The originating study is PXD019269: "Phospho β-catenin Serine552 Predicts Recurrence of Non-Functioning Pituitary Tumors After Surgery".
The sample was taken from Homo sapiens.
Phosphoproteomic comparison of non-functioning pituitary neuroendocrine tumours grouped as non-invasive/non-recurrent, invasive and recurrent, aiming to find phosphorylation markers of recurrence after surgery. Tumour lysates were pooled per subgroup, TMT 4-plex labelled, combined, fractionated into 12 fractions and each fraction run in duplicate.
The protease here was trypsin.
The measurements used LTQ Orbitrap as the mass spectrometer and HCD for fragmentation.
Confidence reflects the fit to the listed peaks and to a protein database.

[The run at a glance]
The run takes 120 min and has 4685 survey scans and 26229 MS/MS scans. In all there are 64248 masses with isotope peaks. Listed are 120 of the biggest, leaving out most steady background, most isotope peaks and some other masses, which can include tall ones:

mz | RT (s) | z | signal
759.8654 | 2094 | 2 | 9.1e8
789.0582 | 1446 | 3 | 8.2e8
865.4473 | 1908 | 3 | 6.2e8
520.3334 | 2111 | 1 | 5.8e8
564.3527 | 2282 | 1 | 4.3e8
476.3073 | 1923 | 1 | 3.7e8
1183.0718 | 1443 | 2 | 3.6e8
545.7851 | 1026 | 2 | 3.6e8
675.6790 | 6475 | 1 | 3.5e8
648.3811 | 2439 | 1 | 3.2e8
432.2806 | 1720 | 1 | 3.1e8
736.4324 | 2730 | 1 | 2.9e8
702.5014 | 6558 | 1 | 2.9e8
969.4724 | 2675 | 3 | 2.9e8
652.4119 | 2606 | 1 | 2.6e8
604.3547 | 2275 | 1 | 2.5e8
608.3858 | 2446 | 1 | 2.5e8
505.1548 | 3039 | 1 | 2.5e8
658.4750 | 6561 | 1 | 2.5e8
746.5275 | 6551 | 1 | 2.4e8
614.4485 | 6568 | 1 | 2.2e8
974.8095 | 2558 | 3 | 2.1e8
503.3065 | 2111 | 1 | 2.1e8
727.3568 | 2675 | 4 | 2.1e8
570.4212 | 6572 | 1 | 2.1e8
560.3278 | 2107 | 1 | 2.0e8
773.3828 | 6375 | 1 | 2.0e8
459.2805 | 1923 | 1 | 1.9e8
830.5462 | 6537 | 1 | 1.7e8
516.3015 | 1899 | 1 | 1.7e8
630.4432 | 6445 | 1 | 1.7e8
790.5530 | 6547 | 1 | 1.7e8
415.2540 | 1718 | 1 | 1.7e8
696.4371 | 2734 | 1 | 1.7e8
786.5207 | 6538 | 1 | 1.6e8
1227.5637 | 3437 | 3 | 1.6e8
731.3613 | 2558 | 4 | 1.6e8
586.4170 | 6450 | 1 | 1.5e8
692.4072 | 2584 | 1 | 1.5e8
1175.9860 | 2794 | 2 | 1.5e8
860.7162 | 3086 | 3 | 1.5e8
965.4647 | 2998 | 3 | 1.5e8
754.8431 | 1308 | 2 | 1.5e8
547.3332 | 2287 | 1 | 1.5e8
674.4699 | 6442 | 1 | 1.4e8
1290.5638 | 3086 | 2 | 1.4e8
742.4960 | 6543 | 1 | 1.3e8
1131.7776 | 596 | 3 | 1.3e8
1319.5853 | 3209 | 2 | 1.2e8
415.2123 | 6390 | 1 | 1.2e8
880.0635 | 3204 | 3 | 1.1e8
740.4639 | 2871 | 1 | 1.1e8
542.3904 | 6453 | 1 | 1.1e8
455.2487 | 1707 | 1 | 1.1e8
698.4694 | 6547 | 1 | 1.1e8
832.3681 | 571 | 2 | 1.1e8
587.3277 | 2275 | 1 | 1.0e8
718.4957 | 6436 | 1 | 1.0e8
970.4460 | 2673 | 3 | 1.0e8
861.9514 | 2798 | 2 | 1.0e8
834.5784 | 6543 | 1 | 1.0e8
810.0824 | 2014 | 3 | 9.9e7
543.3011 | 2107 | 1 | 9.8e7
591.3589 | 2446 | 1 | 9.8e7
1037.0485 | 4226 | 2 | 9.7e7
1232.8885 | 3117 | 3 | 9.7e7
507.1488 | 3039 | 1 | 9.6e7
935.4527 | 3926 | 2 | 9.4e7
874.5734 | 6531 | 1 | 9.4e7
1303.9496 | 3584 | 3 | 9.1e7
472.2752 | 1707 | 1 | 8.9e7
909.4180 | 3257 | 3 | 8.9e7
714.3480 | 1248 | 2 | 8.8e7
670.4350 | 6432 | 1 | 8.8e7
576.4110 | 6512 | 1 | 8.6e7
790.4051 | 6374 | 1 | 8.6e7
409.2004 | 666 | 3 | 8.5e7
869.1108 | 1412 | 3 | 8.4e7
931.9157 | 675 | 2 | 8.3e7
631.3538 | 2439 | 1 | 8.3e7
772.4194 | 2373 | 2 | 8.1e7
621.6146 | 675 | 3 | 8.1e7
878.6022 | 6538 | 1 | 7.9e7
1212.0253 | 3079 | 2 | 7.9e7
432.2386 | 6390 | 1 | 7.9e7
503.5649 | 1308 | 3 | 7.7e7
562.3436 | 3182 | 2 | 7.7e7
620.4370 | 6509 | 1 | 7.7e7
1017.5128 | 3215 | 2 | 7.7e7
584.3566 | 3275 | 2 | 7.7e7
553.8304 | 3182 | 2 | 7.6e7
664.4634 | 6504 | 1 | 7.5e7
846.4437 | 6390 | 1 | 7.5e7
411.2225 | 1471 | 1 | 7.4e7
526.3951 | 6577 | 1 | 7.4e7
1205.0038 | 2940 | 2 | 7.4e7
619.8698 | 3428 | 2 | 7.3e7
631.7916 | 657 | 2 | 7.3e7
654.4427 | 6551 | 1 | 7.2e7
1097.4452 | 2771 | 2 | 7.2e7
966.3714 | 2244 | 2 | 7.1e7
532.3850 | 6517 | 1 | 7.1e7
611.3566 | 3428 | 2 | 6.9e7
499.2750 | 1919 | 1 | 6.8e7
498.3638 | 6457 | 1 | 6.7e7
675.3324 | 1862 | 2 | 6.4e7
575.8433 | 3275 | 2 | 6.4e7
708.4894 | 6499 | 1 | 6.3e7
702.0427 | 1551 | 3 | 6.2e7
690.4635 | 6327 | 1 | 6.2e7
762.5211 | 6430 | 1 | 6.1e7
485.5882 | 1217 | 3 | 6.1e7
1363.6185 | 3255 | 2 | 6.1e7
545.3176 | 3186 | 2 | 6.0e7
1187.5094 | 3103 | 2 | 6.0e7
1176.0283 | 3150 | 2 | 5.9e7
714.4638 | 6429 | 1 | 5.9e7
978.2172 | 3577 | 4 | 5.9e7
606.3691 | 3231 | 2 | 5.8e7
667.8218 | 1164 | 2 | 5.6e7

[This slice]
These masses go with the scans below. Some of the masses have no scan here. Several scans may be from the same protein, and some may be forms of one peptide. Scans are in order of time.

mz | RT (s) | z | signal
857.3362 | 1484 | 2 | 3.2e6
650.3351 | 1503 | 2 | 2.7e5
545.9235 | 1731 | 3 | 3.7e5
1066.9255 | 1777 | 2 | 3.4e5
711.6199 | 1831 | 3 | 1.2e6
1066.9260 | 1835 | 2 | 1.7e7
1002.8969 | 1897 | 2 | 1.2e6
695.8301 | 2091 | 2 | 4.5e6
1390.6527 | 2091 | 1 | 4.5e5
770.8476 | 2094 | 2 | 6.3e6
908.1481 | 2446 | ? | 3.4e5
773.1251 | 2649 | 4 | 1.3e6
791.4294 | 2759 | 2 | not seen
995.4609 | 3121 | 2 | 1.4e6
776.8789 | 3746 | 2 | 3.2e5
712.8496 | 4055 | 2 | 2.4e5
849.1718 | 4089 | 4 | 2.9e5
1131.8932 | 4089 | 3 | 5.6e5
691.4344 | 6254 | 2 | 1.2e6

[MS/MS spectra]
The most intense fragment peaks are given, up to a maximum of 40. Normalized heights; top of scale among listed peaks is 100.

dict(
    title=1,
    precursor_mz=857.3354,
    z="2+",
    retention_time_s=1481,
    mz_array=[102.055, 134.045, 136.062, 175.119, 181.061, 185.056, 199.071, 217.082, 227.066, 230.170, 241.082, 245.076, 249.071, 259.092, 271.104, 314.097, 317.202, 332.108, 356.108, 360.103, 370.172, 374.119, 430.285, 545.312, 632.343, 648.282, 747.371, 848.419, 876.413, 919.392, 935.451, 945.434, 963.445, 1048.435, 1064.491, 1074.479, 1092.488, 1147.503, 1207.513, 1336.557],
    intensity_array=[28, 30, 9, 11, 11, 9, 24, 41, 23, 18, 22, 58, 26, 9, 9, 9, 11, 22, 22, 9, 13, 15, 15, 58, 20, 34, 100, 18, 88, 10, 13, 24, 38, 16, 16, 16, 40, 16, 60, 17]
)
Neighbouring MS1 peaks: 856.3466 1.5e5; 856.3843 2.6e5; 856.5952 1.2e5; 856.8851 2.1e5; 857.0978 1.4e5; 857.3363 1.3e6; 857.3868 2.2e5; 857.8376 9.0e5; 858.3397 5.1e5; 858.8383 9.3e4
Call: [TMT6plex]-SLDSDESEDEEDD
Reliability: almost certain
Peaks accounted for: 134.045 y1, 249.071 y2, 317.202 b1, 430.285 b2, 545.312 b3, 632.343 b4, 747.371 b5, 876.413 b6, 963.445 b7, 1092.488 b8, 1207.513 b9, 1336.557 b10, 360.103 y3-H2O, 945.434 b7-H2O, 1074.479 b8-H2O, 848.419 a6, 935.451 a7, 1064.491 a8, 199.071 int. ES-H2O, 217.082 int. ES, 227.066 int. DE-H2O, 241.082 int. EE-H2O, 245.076 int. DE, 259.092 int. EE, 314.097 int. SDE-H2O, 332.108 int. SDE, 356.108 int. EDE-H2O, 374.119 int. EDE, 102.055 immonium E, 230.170 cleaved tag

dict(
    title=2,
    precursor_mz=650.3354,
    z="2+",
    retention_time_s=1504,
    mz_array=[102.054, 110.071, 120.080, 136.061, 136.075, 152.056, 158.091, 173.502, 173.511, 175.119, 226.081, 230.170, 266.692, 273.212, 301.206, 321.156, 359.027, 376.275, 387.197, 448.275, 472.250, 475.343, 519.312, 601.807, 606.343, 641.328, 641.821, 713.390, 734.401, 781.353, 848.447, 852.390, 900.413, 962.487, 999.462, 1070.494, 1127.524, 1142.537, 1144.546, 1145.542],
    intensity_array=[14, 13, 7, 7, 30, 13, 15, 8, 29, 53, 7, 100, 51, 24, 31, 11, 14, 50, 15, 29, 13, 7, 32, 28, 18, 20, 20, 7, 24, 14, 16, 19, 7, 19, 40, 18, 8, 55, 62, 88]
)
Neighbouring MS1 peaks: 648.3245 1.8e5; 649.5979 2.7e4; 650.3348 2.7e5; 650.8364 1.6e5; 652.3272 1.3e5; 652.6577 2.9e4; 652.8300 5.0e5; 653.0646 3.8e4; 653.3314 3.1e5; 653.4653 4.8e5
Call: [TMT6plex]-AFASQNNYR
Reliability: almost certain
Peaks accounted for: 175.119 y1, 781.353 y6, 852.390 y7, 999.462 y8, 301.206 b1, 448.275 b2, 519.312 b3, 606.343 b4, 734.401 b5, 848.447 b6, 962.487 b7, 158.091 y1-NH3, 321.156 y2-NH3, 273.212 a1, 641.328 prec-H2O^2, 641.821 prec-NH3^2, 120.080 immonium F, 136.075 immonium Y, 230.170 cleaved tag

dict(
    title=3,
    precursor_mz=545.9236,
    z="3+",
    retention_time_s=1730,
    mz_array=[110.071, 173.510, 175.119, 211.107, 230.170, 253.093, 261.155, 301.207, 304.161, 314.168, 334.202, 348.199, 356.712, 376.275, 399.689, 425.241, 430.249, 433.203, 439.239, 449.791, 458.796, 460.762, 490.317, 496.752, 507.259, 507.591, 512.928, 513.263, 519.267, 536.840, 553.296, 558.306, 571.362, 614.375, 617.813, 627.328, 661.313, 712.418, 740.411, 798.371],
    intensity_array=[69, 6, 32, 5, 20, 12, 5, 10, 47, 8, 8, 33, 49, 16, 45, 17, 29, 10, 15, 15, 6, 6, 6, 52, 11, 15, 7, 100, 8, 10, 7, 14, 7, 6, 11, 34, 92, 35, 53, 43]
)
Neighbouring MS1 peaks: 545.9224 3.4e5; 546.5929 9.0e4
Call: no peptide assigned

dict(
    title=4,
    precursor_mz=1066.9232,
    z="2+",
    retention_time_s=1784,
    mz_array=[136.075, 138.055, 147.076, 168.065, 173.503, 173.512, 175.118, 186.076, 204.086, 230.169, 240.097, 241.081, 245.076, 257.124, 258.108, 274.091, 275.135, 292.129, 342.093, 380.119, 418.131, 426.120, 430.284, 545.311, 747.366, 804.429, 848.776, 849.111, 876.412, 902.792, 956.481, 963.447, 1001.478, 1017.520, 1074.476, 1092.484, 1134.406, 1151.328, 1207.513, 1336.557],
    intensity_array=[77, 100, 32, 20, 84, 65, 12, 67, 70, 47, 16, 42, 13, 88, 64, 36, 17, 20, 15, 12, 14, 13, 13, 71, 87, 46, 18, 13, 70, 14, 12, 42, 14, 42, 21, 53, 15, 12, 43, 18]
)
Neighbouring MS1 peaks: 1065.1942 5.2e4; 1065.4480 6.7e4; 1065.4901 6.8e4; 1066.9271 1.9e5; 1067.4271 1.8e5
Against scan 1, the neutral mass is about 419.18 Da heavier. The peaks in common include that scan's b2, b3, b5, b6, b7, b8, b9 and b10.
Call: [TMT6plex]-SLDSDESEDEEDDYQQ
Reliability: almost certain
Peaks accounted for: 147.076 y1, 275.135 y2, 430.284 b2, 545.311 b3, 747.366 b5, 876.412 b6, 963.447 b7, 1092.484 b8, 1207.513 b9, 1336.557 b10, 257.124 y2-H2O, 258.108 y2-NH3, 1074.476 b8-H2O, 136.075 immonium Y, 230.169 cleaved tag

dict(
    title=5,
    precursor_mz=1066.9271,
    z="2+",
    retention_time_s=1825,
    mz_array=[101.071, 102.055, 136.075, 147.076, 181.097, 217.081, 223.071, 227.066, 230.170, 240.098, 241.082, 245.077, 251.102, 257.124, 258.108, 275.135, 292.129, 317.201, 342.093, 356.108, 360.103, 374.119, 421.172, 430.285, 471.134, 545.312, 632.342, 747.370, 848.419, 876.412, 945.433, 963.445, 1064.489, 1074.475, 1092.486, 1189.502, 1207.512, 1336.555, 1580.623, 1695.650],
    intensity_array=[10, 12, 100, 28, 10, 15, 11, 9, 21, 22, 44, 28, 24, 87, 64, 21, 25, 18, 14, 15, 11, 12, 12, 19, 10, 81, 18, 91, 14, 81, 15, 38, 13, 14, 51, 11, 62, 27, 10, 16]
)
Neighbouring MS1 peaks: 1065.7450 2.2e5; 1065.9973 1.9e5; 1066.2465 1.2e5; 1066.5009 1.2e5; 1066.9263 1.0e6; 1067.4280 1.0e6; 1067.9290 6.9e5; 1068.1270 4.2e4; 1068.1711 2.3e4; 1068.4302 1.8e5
The same precursor as scan 4. Shared peaks include scan 4's b5, b6, b7, b8, b9, b10, y1 and y2.
Call: [TMT6plex]-SLDSDESEDEEDDYQQ
Reliability: almost certain
Peaks accounted for: 147.076 y1, 275.135 y2, 317.201 b1, 430.285 b2, 545.312 b3, 632.342 b4, 747.370 b5, 876.412 b6, 963.445 b7, 1092.486 b8, 1207.512 b9, 1336.555 b10, 1580.623 b12, 1695.650 b13, 257.124 y2-H2O, 258.108 y2-NH3, 421.172 y3-NH3, 945.433 b7-H2O, 1074.475 b8-H2O, 1189.502 b9-H2O, 848.419 a6, 1064.489 a8, 217.081 int. ES, 227.066 int. DE-H2O, 245.077 int. DE, 292.129 int. YQ, 342.093 int. EDD-H2O, 356.108 int. EDE-H2O, 360.103 int. EDD, 374.119 int. EDE, 101.071 immonium Q, 102.055 immonium E, 136.075 immonium Y, 230.170 cleaved tag

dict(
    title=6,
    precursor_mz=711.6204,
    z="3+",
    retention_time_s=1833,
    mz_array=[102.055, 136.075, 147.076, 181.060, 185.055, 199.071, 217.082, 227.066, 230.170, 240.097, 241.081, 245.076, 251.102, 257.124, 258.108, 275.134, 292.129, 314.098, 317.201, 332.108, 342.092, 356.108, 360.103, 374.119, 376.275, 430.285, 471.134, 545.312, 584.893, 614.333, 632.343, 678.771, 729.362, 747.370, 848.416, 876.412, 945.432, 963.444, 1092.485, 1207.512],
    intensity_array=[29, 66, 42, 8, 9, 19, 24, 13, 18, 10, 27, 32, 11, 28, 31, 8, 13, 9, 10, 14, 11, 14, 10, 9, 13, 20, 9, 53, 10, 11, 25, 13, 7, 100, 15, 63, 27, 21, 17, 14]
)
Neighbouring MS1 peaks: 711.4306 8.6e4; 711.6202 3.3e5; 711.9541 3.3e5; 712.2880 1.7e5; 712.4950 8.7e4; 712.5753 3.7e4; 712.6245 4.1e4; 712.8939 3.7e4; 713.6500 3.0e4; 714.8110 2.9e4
The same neutral mass as scan 5, at another charge and at about the same time. Recurring here: that scan's b4, b5, b6, b7, b8, b9, y1 and y2.
Call: [TMT6plex]-SLDSDESEDEEDDYQQ
Reliability: almost certain
Peaks accounted for: 147.076 y1, 275.134 y2, 317.201 b1, 430.285 b2, 545.312 b3, 632.343 b4, 747.370 b5, 876.412 b6, 963.444 b7, 1092.485 b8, 1207.512 b9, 257.124 y2-H2O, 258.108 y2-NH3, 614.333 b4-H2O, 729.362 b5-H2O, 945.432 b7-H2O, 848.416 a6, 199.071 int. ES-H2O, 217.082 int. ES, 227.066 int. DE-H2O, 245.076 int. DE, 292.129 int. YQ, 314.098 int. SDE-H2O, 332.108 int. SDE, 342.092 int. EDD-H2O, 356.108 int. EDE-H2O, 360.103 int. EDD, 374.119 int. EDE, 102.055 immonium E, 136.075 immonium Y, 230.170 cleaved tag

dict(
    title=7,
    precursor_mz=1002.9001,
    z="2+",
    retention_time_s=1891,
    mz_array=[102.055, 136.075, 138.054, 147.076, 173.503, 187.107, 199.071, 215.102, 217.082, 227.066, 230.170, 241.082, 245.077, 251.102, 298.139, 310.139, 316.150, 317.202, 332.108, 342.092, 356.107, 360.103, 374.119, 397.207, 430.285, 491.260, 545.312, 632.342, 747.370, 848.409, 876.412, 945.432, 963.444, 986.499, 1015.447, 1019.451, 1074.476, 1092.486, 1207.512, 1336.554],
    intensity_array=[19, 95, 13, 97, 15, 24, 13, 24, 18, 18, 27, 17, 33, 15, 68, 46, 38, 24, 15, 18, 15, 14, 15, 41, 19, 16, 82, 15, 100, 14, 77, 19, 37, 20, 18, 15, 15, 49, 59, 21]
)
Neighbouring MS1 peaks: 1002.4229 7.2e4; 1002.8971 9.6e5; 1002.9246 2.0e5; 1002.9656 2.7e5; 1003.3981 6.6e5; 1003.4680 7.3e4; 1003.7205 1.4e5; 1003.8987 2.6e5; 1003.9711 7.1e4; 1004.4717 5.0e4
Relative to scan 4, this peptide measures about 128.05 Da lighter. Recurring here: that scan's b3, b5, b6, b7, b8, b9, b10 and y1.
Call: [TMT6plex]-SLDSDESEDEEDDYQ
Reliability: almost certain
Peaks accounted for: 147.076 y1, 310.139 y2, 317.202 b1, 430.285 b2, 545.312 b3, 632.342 b4, 747.370 b5, 876.412 b6, 963.444 b7, 1092.486 b8, 1207.512 b9, 1336.554 b10, 945.432 b7-H2O, 1074.476 b8-H2O, 199.071 int. ES-H2O, 217.082 int. ES, 227.066 int. DE-H2O, 245.077 int. DE, 298.139 int. LDS-H2O, 316.150 int. LDS, 332.108 int. SDE, 342.092 int. EDD-H2O, 356.107 int. EDE-H2O, 360.103 int. EDD, 374.119 int. EDE, 102.055 immonium E, 136.075 immonium Y, 230.170 cleaved tag

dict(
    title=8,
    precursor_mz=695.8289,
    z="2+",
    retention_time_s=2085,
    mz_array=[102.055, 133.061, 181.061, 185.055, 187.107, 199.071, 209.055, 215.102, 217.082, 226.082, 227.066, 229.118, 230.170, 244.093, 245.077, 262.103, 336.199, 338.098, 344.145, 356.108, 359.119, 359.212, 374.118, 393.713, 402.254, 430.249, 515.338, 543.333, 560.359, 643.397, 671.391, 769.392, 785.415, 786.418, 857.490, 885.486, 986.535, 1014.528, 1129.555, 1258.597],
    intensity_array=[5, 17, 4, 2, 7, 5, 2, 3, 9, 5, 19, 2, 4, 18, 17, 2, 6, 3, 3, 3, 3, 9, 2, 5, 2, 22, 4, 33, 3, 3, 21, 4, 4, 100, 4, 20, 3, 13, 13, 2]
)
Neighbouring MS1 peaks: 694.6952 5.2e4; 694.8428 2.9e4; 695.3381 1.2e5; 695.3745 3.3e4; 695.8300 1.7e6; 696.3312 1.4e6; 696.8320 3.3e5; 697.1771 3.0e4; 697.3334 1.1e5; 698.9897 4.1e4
Call: [TMT6plex]-EALQDVEDEN
Reliability: almost certain
Peaks accounted for: 133.061 y1, 262.103 y2, 359.212 b1, 430.249 b2, 543.333 b3, 671.391 b4, 786.418 b5, 885.486 b6, 1014.528 b7, 1129.555 b8, 1258.597 b9, 244.093 y2-H2O, 245.077 y2-NH3, 359.119 y3-H2O, 769.392 b5-NH3, 402.254 a2, 515.338 a3, 643.397 a4, 857.490 a6, 986.535 a7, 187.107 int. DV-CO, 215.102 int. DV, 229.118 int. VE, 344.145 int. DVE, 356.108 int. EDE-H2O, 374.118 int. EDE, 102.055 immonium E, 230.170 cleaved tag

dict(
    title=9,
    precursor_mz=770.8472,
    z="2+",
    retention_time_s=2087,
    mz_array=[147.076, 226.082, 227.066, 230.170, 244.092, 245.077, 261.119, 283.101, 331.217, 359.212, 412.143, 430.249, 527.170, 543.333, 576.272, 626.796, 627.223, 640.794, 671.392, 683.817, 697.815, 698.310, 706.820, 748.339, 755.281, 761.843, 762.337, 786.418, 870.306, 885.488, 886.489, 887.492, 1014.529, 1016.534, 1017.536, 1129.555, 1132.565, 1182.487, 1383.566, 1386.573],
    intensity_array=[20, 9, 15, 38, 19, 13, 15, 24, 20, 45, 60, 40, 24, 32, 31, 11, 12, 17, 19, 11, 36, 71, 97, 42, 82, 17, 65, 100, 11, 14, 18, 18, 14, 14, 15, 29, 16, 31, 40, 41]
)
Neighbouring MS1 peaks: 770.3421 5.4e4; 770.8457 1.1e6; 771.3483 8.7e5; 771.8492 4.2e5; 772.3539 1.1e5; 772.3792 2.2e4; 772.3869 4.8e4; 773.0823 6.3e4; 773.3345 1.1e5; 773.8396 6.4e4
Against scan 8, the neutral mass is about 150.04 Da heavier. Shared peaks include scan 8's b1, b2, b3, b4, b5, b6, b7 and b8. Moved by the same mass: scan 8's y2 to 412.143 (y3 here).
Call: [TMT6plex]-EALQDVEDENQ + a sodium ion in place of a proton (+21.982 Da) (site open)
Reliability: highly likely
Peaks accounted for: 147.076 y1, 261.119 y2, 412.143 y3, 527.170 y4, 755.281 y6, 870.306 y7, 1182.487 y10, 359.212 b1, 430.249 b2, 543.333 b3, 671.392 b4, 786.418 b5, 885.488 b6, 1014.529 b7, 1129.555 b8, 244.092 y2-NH3, 331.217 a1, 761.843 prec-H2O^2, 762.337 prec-NH3^2, 227.066 int. ED-H2O, 245.077 int. ED, 230.170 cleaved tag

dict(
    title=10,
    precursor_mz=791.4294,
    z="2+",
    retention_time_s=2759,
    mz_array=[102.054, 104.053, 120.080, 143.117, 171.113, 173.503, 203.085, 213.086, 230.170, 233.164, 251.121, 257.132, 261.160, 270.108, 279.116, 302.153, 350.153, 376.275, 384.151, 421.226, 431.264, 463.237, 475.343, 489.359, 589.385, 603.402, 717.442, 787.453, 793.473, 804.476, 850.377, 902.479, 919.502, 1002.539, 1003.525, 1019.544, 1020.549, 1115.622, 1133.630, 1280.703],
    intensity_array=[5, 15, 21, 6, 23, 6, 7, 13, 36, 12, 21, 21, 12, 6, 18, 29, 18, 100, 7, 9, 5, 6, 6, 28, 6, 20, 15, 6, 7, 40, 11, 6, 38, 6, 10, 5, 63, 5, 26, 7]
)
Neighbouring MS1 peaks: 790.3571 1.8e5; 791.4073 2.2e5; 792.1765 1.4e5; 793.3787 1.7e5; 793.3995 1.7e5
Call: VAMFLTDSNNIK[TMT6plex]
Reliability: almost certain
Peaks accounted for: 376.275 y1, 489.359 y2, 603.402 y3, 717.442 y4, 804.476 y5, 919.502 y6, 1020.549 y7, 1133.630 y8, 1280.703 y9, 171.113 b2, 302.153 b3, 787.453 y5-NH3, 902.479 y6-NH3, 1002.539 y7-H2O, 1003.525 y7-NH3, 1115.622 y8-H2O, 143.117 a2, 203.085 int. AM, 233.164 int. FL-CO, 251.121 int. MF-CO, 261.160 int. FL, 279.116 int. MF, 350.153 int. AMF, 463.237 int. AMFL, 104.053 immonium M, 120.080 immonium F, 230.170 cleaved tag

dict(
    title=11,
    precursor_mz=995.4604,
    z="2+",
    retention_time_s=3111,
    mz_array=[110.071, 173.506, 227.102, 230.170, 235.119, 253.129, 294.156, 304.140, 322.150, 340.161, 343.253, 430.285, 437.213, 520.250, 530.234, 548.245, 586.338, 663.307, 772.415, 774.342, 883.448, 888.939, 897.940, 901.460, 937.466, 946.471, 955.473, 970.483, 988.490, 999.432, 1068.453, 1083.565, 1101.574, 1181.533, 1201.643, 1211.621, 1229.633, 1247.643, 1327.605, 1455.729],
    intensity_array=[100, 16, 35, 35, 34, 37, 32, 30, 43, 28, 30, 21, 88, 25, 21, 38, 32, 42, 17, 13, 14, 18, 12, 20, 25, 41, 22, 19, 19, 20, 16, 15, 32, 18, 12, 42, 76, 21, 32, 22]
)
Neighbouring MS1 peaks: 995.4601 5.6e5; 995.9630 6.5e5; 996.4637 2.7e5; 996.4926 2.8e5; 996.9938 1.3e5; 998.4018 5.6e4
Call: [TMT6plex]-LSSS[Phospho]WESLQPEPSHP
Reliability: about even
Alternatives: [TMT6plex]-LSS[Phospho]SWESLQPEPSHP [about even]
Peaks accounted for (best match): 253.129 y2, 340.161 y3, 437.213 y4, 663.307 y6, 343.253 b1, 430.285 b2, 999.432 b6, 1327.605 b9, 235.119 y2-H2O, 322.150 y3-H2O, 548.245 y5-H2O, 774.342 y7-NH3, 586.338 b4-H3PO4, 772.415 b5-H3PO4, 901.460 b6-H3PO4, 988.490 b7-H3PO4, 1068.453 b7-H2O, 1101.574 b8-H3PO4, 1181.533 b8-H2O, 1229.633 b9-H3PO4, 1455.729 b11-H3PO4, 888.939 b14-H3PO4^2, 946.471 prec-H3PO4^2, 227.102 int. PE, 110.071 immonium H, 230.170 cleaved tag

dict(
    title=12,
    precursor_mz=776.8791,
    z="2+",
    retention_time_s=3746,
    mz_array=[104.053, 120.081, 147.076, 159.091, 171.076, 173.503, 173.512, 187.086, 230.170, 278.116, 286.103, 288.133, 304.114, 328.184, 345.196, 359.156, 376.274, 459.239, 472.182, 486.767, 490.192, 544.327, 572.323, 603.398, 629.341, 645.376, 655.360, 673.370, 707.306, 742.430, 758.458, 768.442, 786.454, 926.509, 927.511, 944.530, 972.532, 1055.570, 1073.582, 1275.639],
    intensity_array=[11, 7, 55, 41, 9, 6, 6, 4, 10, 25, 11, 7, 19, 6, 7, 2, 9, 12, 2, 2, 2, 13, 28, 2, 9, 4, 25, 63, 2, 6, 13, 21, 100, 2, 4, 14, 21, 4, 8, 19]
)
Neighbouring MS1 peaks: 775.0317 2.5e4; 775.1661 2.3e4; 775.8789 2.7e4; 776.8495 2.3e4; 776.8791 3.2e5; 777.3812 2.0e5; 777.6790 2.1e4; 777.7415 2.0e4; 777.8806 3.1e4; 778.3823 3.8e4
Call: [TMT6plex]-DNLTLWTSDMQ
Reliability: almost certain
Peaks accounted for: 147.076 y1, 278.116 y2, 345.196 b1, 459.239 b2, 572.323 b3, 673.370 b4, 786.454 b5, 972.532 b6, 1073.582 b7, 1275.639 b9, 655.360 b4-H2O, 768.442 b5-H2O, 1055.570 b7-H2O, 544.327 a3, 645.376 a4, 758.458 a5, 286.103 int. TSD-H2O, 288.133 int. WT, 304.114 int. TSD, 490.192 int. WTSD, 104.053 immonium M, 159.091 immonium W, 230.170 cleaved tag

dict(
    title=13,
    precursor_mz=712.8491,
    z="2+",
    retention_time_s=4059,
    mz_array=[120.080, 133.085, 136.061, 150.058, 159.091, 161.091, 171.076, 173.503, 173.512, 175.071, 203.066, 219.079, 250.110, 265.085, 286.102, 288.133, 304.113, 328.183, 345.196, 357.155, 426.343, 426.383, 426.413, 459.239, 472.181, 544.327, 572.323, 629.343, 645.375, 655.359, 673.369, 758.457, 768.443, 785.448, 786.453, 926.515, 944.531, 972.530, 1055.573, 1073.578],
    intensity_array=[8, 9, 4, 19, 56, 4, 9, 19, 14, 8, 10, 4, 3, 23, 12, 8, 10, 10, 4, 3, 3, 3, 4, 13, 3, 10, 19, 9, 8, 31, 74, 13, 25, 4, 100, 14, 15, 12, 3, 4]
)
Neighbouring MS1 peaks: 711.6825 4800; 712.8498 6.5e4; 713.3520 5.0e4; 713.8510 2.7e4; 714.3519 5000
Compared with scan 12, this peptide measures about 128.06 Da lighter. Shared peaks include that scan's b1, b2, b3, b4, b5, b6 and b7. Moved by the same mass: that scan's y2 to 150.058 (y1 here).
Call: [TMT6plex]-DNLTLWTSDM
Reliability: almost certain
Peaks accounted for: 150.058 y1, 265.085 y2, 345.196 b1, 459.239 b2, 572.323 b3, 673.369 b4, 786.453 b5, 972.530 b6, 1073.578 b7, 655.359 b4-H2O, 768.443 b5-H2O, 1055.573 b7-H2O, 544.327 a3, 645.375 a4, 758.457 a5, 944.531 a6, 175.071 int. SD-CO, 203.066 int. SD, 286.102 int. TSD-H2O, 288.133 int. WT, 304.113 int. TSD, 159.091 immonium W

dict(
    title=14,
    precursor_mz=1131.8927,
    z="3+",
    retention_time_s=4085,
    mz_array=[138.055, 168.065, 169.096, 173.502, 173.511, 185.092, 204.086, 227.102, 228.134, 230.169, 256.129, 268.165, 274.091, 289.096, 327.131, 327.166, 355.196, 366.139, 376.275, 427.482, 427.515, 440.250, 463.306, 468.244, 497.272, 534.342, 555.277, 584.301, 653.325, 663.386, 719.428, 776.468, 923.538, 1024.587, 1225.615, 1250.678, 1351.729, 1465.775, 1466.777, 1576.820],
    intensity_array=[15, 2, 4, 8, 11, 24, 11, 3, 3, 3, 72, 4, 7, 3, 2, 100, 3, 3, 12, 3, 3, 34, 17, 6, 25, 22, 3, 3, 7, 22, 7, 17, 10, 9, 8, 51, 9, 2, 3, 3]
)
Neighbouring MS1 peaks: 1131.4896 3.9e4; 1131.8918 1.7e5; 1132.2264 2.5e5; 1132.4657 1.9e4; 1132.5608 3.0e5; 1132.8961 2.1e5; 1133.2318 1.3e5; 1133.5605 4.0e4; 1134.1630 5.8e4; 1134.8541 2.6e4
Call: [Acetyl]-AAAALGSSSGSASPAVAELC[Carbamidomethyl]QNTPETFLEASK[TMT6plex]
Reliability: almost certain
Peaks accounted for: 376.275 y1, 463.306 y2, 534.342 y3, 663.386 y4, 776.468 y5, 923.538 y6, 1024.587 y7, 1250.678 y9, 1351.729 y10, 1465.775 y11, 185.092 b2, 256.129 b3, 327.166 b4, 440.250 b5, 497.272 b6, 584.301 b7, 653.325 b8-H2O, 228.134 a3, 169.096 int. PA, 227.102 int. PE, 268.165 int. PAV, 289.096 int. C[Carbamidomethyl]Q, 355.196 int. SPAV, 468.244 int. PAVAE, 230.169 cleaved tag, 1466.777 y11 13C

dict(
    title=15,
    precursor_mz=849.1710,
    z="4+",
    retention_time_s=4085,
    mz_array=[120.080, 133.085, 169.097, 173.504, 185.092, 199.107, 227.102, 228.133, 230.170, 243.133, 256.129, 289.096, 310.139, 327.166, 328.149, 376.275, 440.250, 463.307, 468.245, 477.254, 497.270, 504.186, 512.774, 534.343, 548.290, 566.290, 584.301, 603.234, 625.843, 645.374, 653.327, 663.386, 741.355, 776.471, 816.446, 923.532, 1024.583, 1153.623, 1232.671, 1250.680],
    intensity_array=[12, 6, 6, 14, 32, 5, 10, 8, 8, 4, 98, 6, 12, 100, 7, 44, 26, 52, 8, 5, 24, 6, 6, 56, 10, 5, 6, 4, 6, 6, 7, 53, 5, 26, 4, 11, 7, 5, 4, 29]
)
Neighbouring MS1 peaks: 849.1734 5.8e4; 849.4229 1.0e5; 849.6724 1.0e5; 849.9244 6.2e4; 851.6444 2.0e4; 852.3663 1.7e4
The same neutral mass as scan 14, at another charge and at about the same time. The peaks in common include scan 14's y1, y2, y3, y4, y5, y6, y7 and y9.
Call: [Acetyl]-AAAALGSSSGSASPAVAELC[Carbamidomethyl]QNTPETFLEASK[TMT6plex]
Reliability: highly likely
Peaks accounted for: 376.275 y1, 463.307 y2, 534.343 y3, 663.386 y4, 776.471 y5, 923.532 y6, 1024.583 y7, 1153.623 y8, 1250.680 y9, 625.843 y9^2, 185.092 b2, 256.129 b3, 327.166 b4, 440.250 b5, 497.270 b6, 584.301 b7, 645.374 y4-H2O, 1232.671 y9-H2O, 566.290 b7-H2O, 653.327 b8-H2O, 228.133 a3, 169.097 int. PA, 199.107 int. TP, 227.102 int. PE, 243.133 int. EL, 289.096 int. C[Carbamidomethyl]Q, 310.139 int. TPE-H2O, 328.149 int. TPE, 468.245 int. PAVAE, 504.186 int. C[Carbamidomethyl]QNT, 120.080 immonium F, 230.170 cleaved tag

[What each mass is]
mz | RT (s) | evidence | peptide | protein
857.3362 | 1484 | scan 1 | [TMT6plex]-SLDSDESEDEEDD | PDAP1
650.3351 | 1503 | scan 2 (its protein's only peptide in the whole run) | [TMT6plex]-AFASQNNYR | SLC26A11 (rests on one peptide)
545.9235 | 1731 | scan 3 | not assigned | -
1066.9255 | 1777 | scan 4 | [TMT6plex]-SLDSDESEDEEDDYQQ | PDAP1
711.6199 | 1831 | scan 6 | [TMT6plex]-SLDSDESEDEEDDYQQ | PDAP1
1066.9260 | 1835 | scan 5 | [TMT6plex]-SLDSDESEDEEDDYQQ | PDAP1
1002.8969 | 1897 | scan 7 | [TMT6plex]-SLDSDESEDEEDDYQ | PDAP1
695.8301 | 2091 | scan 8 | [TMT6plex]-EALQDVEDEN | YWHAE
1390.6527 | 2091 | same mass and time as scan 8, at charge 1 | [TMT6plex]-EALQDVEDEN | YWHAE
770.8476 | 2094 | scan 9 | [TMT6plex]-EALQDVEDENQ and a sodium ion in place of a proton (+21.982 Da), position not fixed by the fragments | YWHAE
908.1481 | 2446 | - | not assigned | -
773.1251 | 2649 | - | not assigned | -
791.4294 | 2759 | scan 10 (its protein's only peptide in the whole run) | VAMFLTDSNNIK[TMT6plex] | KARS1 (rests on one peptide)
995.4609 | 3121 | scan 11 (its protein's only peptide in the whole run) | [TMT6plex]-LSSS[Phospho]WESLQPEPSHP (site uncertain) | SPTB (rests on one peptide)
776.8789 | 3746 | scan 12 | [TMT6plex]-DNLTLWTSDMQ | YWHAE
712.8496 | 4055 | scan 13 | [TMT6plex]-DNLTLWTSDM | YWHAE
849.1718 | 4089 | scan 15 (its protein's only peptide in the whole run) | [Acetyl]-AAAALGSSSGSASPAVAELC[Carbamidomethyl]QNTPETFLEASK[TMT6plex] | NGLY1 (rests on one peptide)
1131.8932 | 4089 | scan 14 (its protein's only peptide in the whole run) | [Acetyl]-AAAALGSSSGSASPAVAELC[Carbamidomethyl]QNTPETFLEASK[TMT6plex] | NGLY1 (rests on one peptide)
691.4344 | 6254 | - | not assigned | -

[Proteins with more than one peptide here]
- Scans 1, 4, 5, 6 and 7: 3 peptides of 28 kDa heat- and acid-stable phosphoprotein (PDAP1, Q13442). These scans cover residues 57-72 of its 181 residues.
- Scans 8, 9, 12 and 13: 4 peptides of 14-3-3 protein epsilon (YWHAE, P62258). These scans cover residues 226-236 and 245-255 of its 255 residues.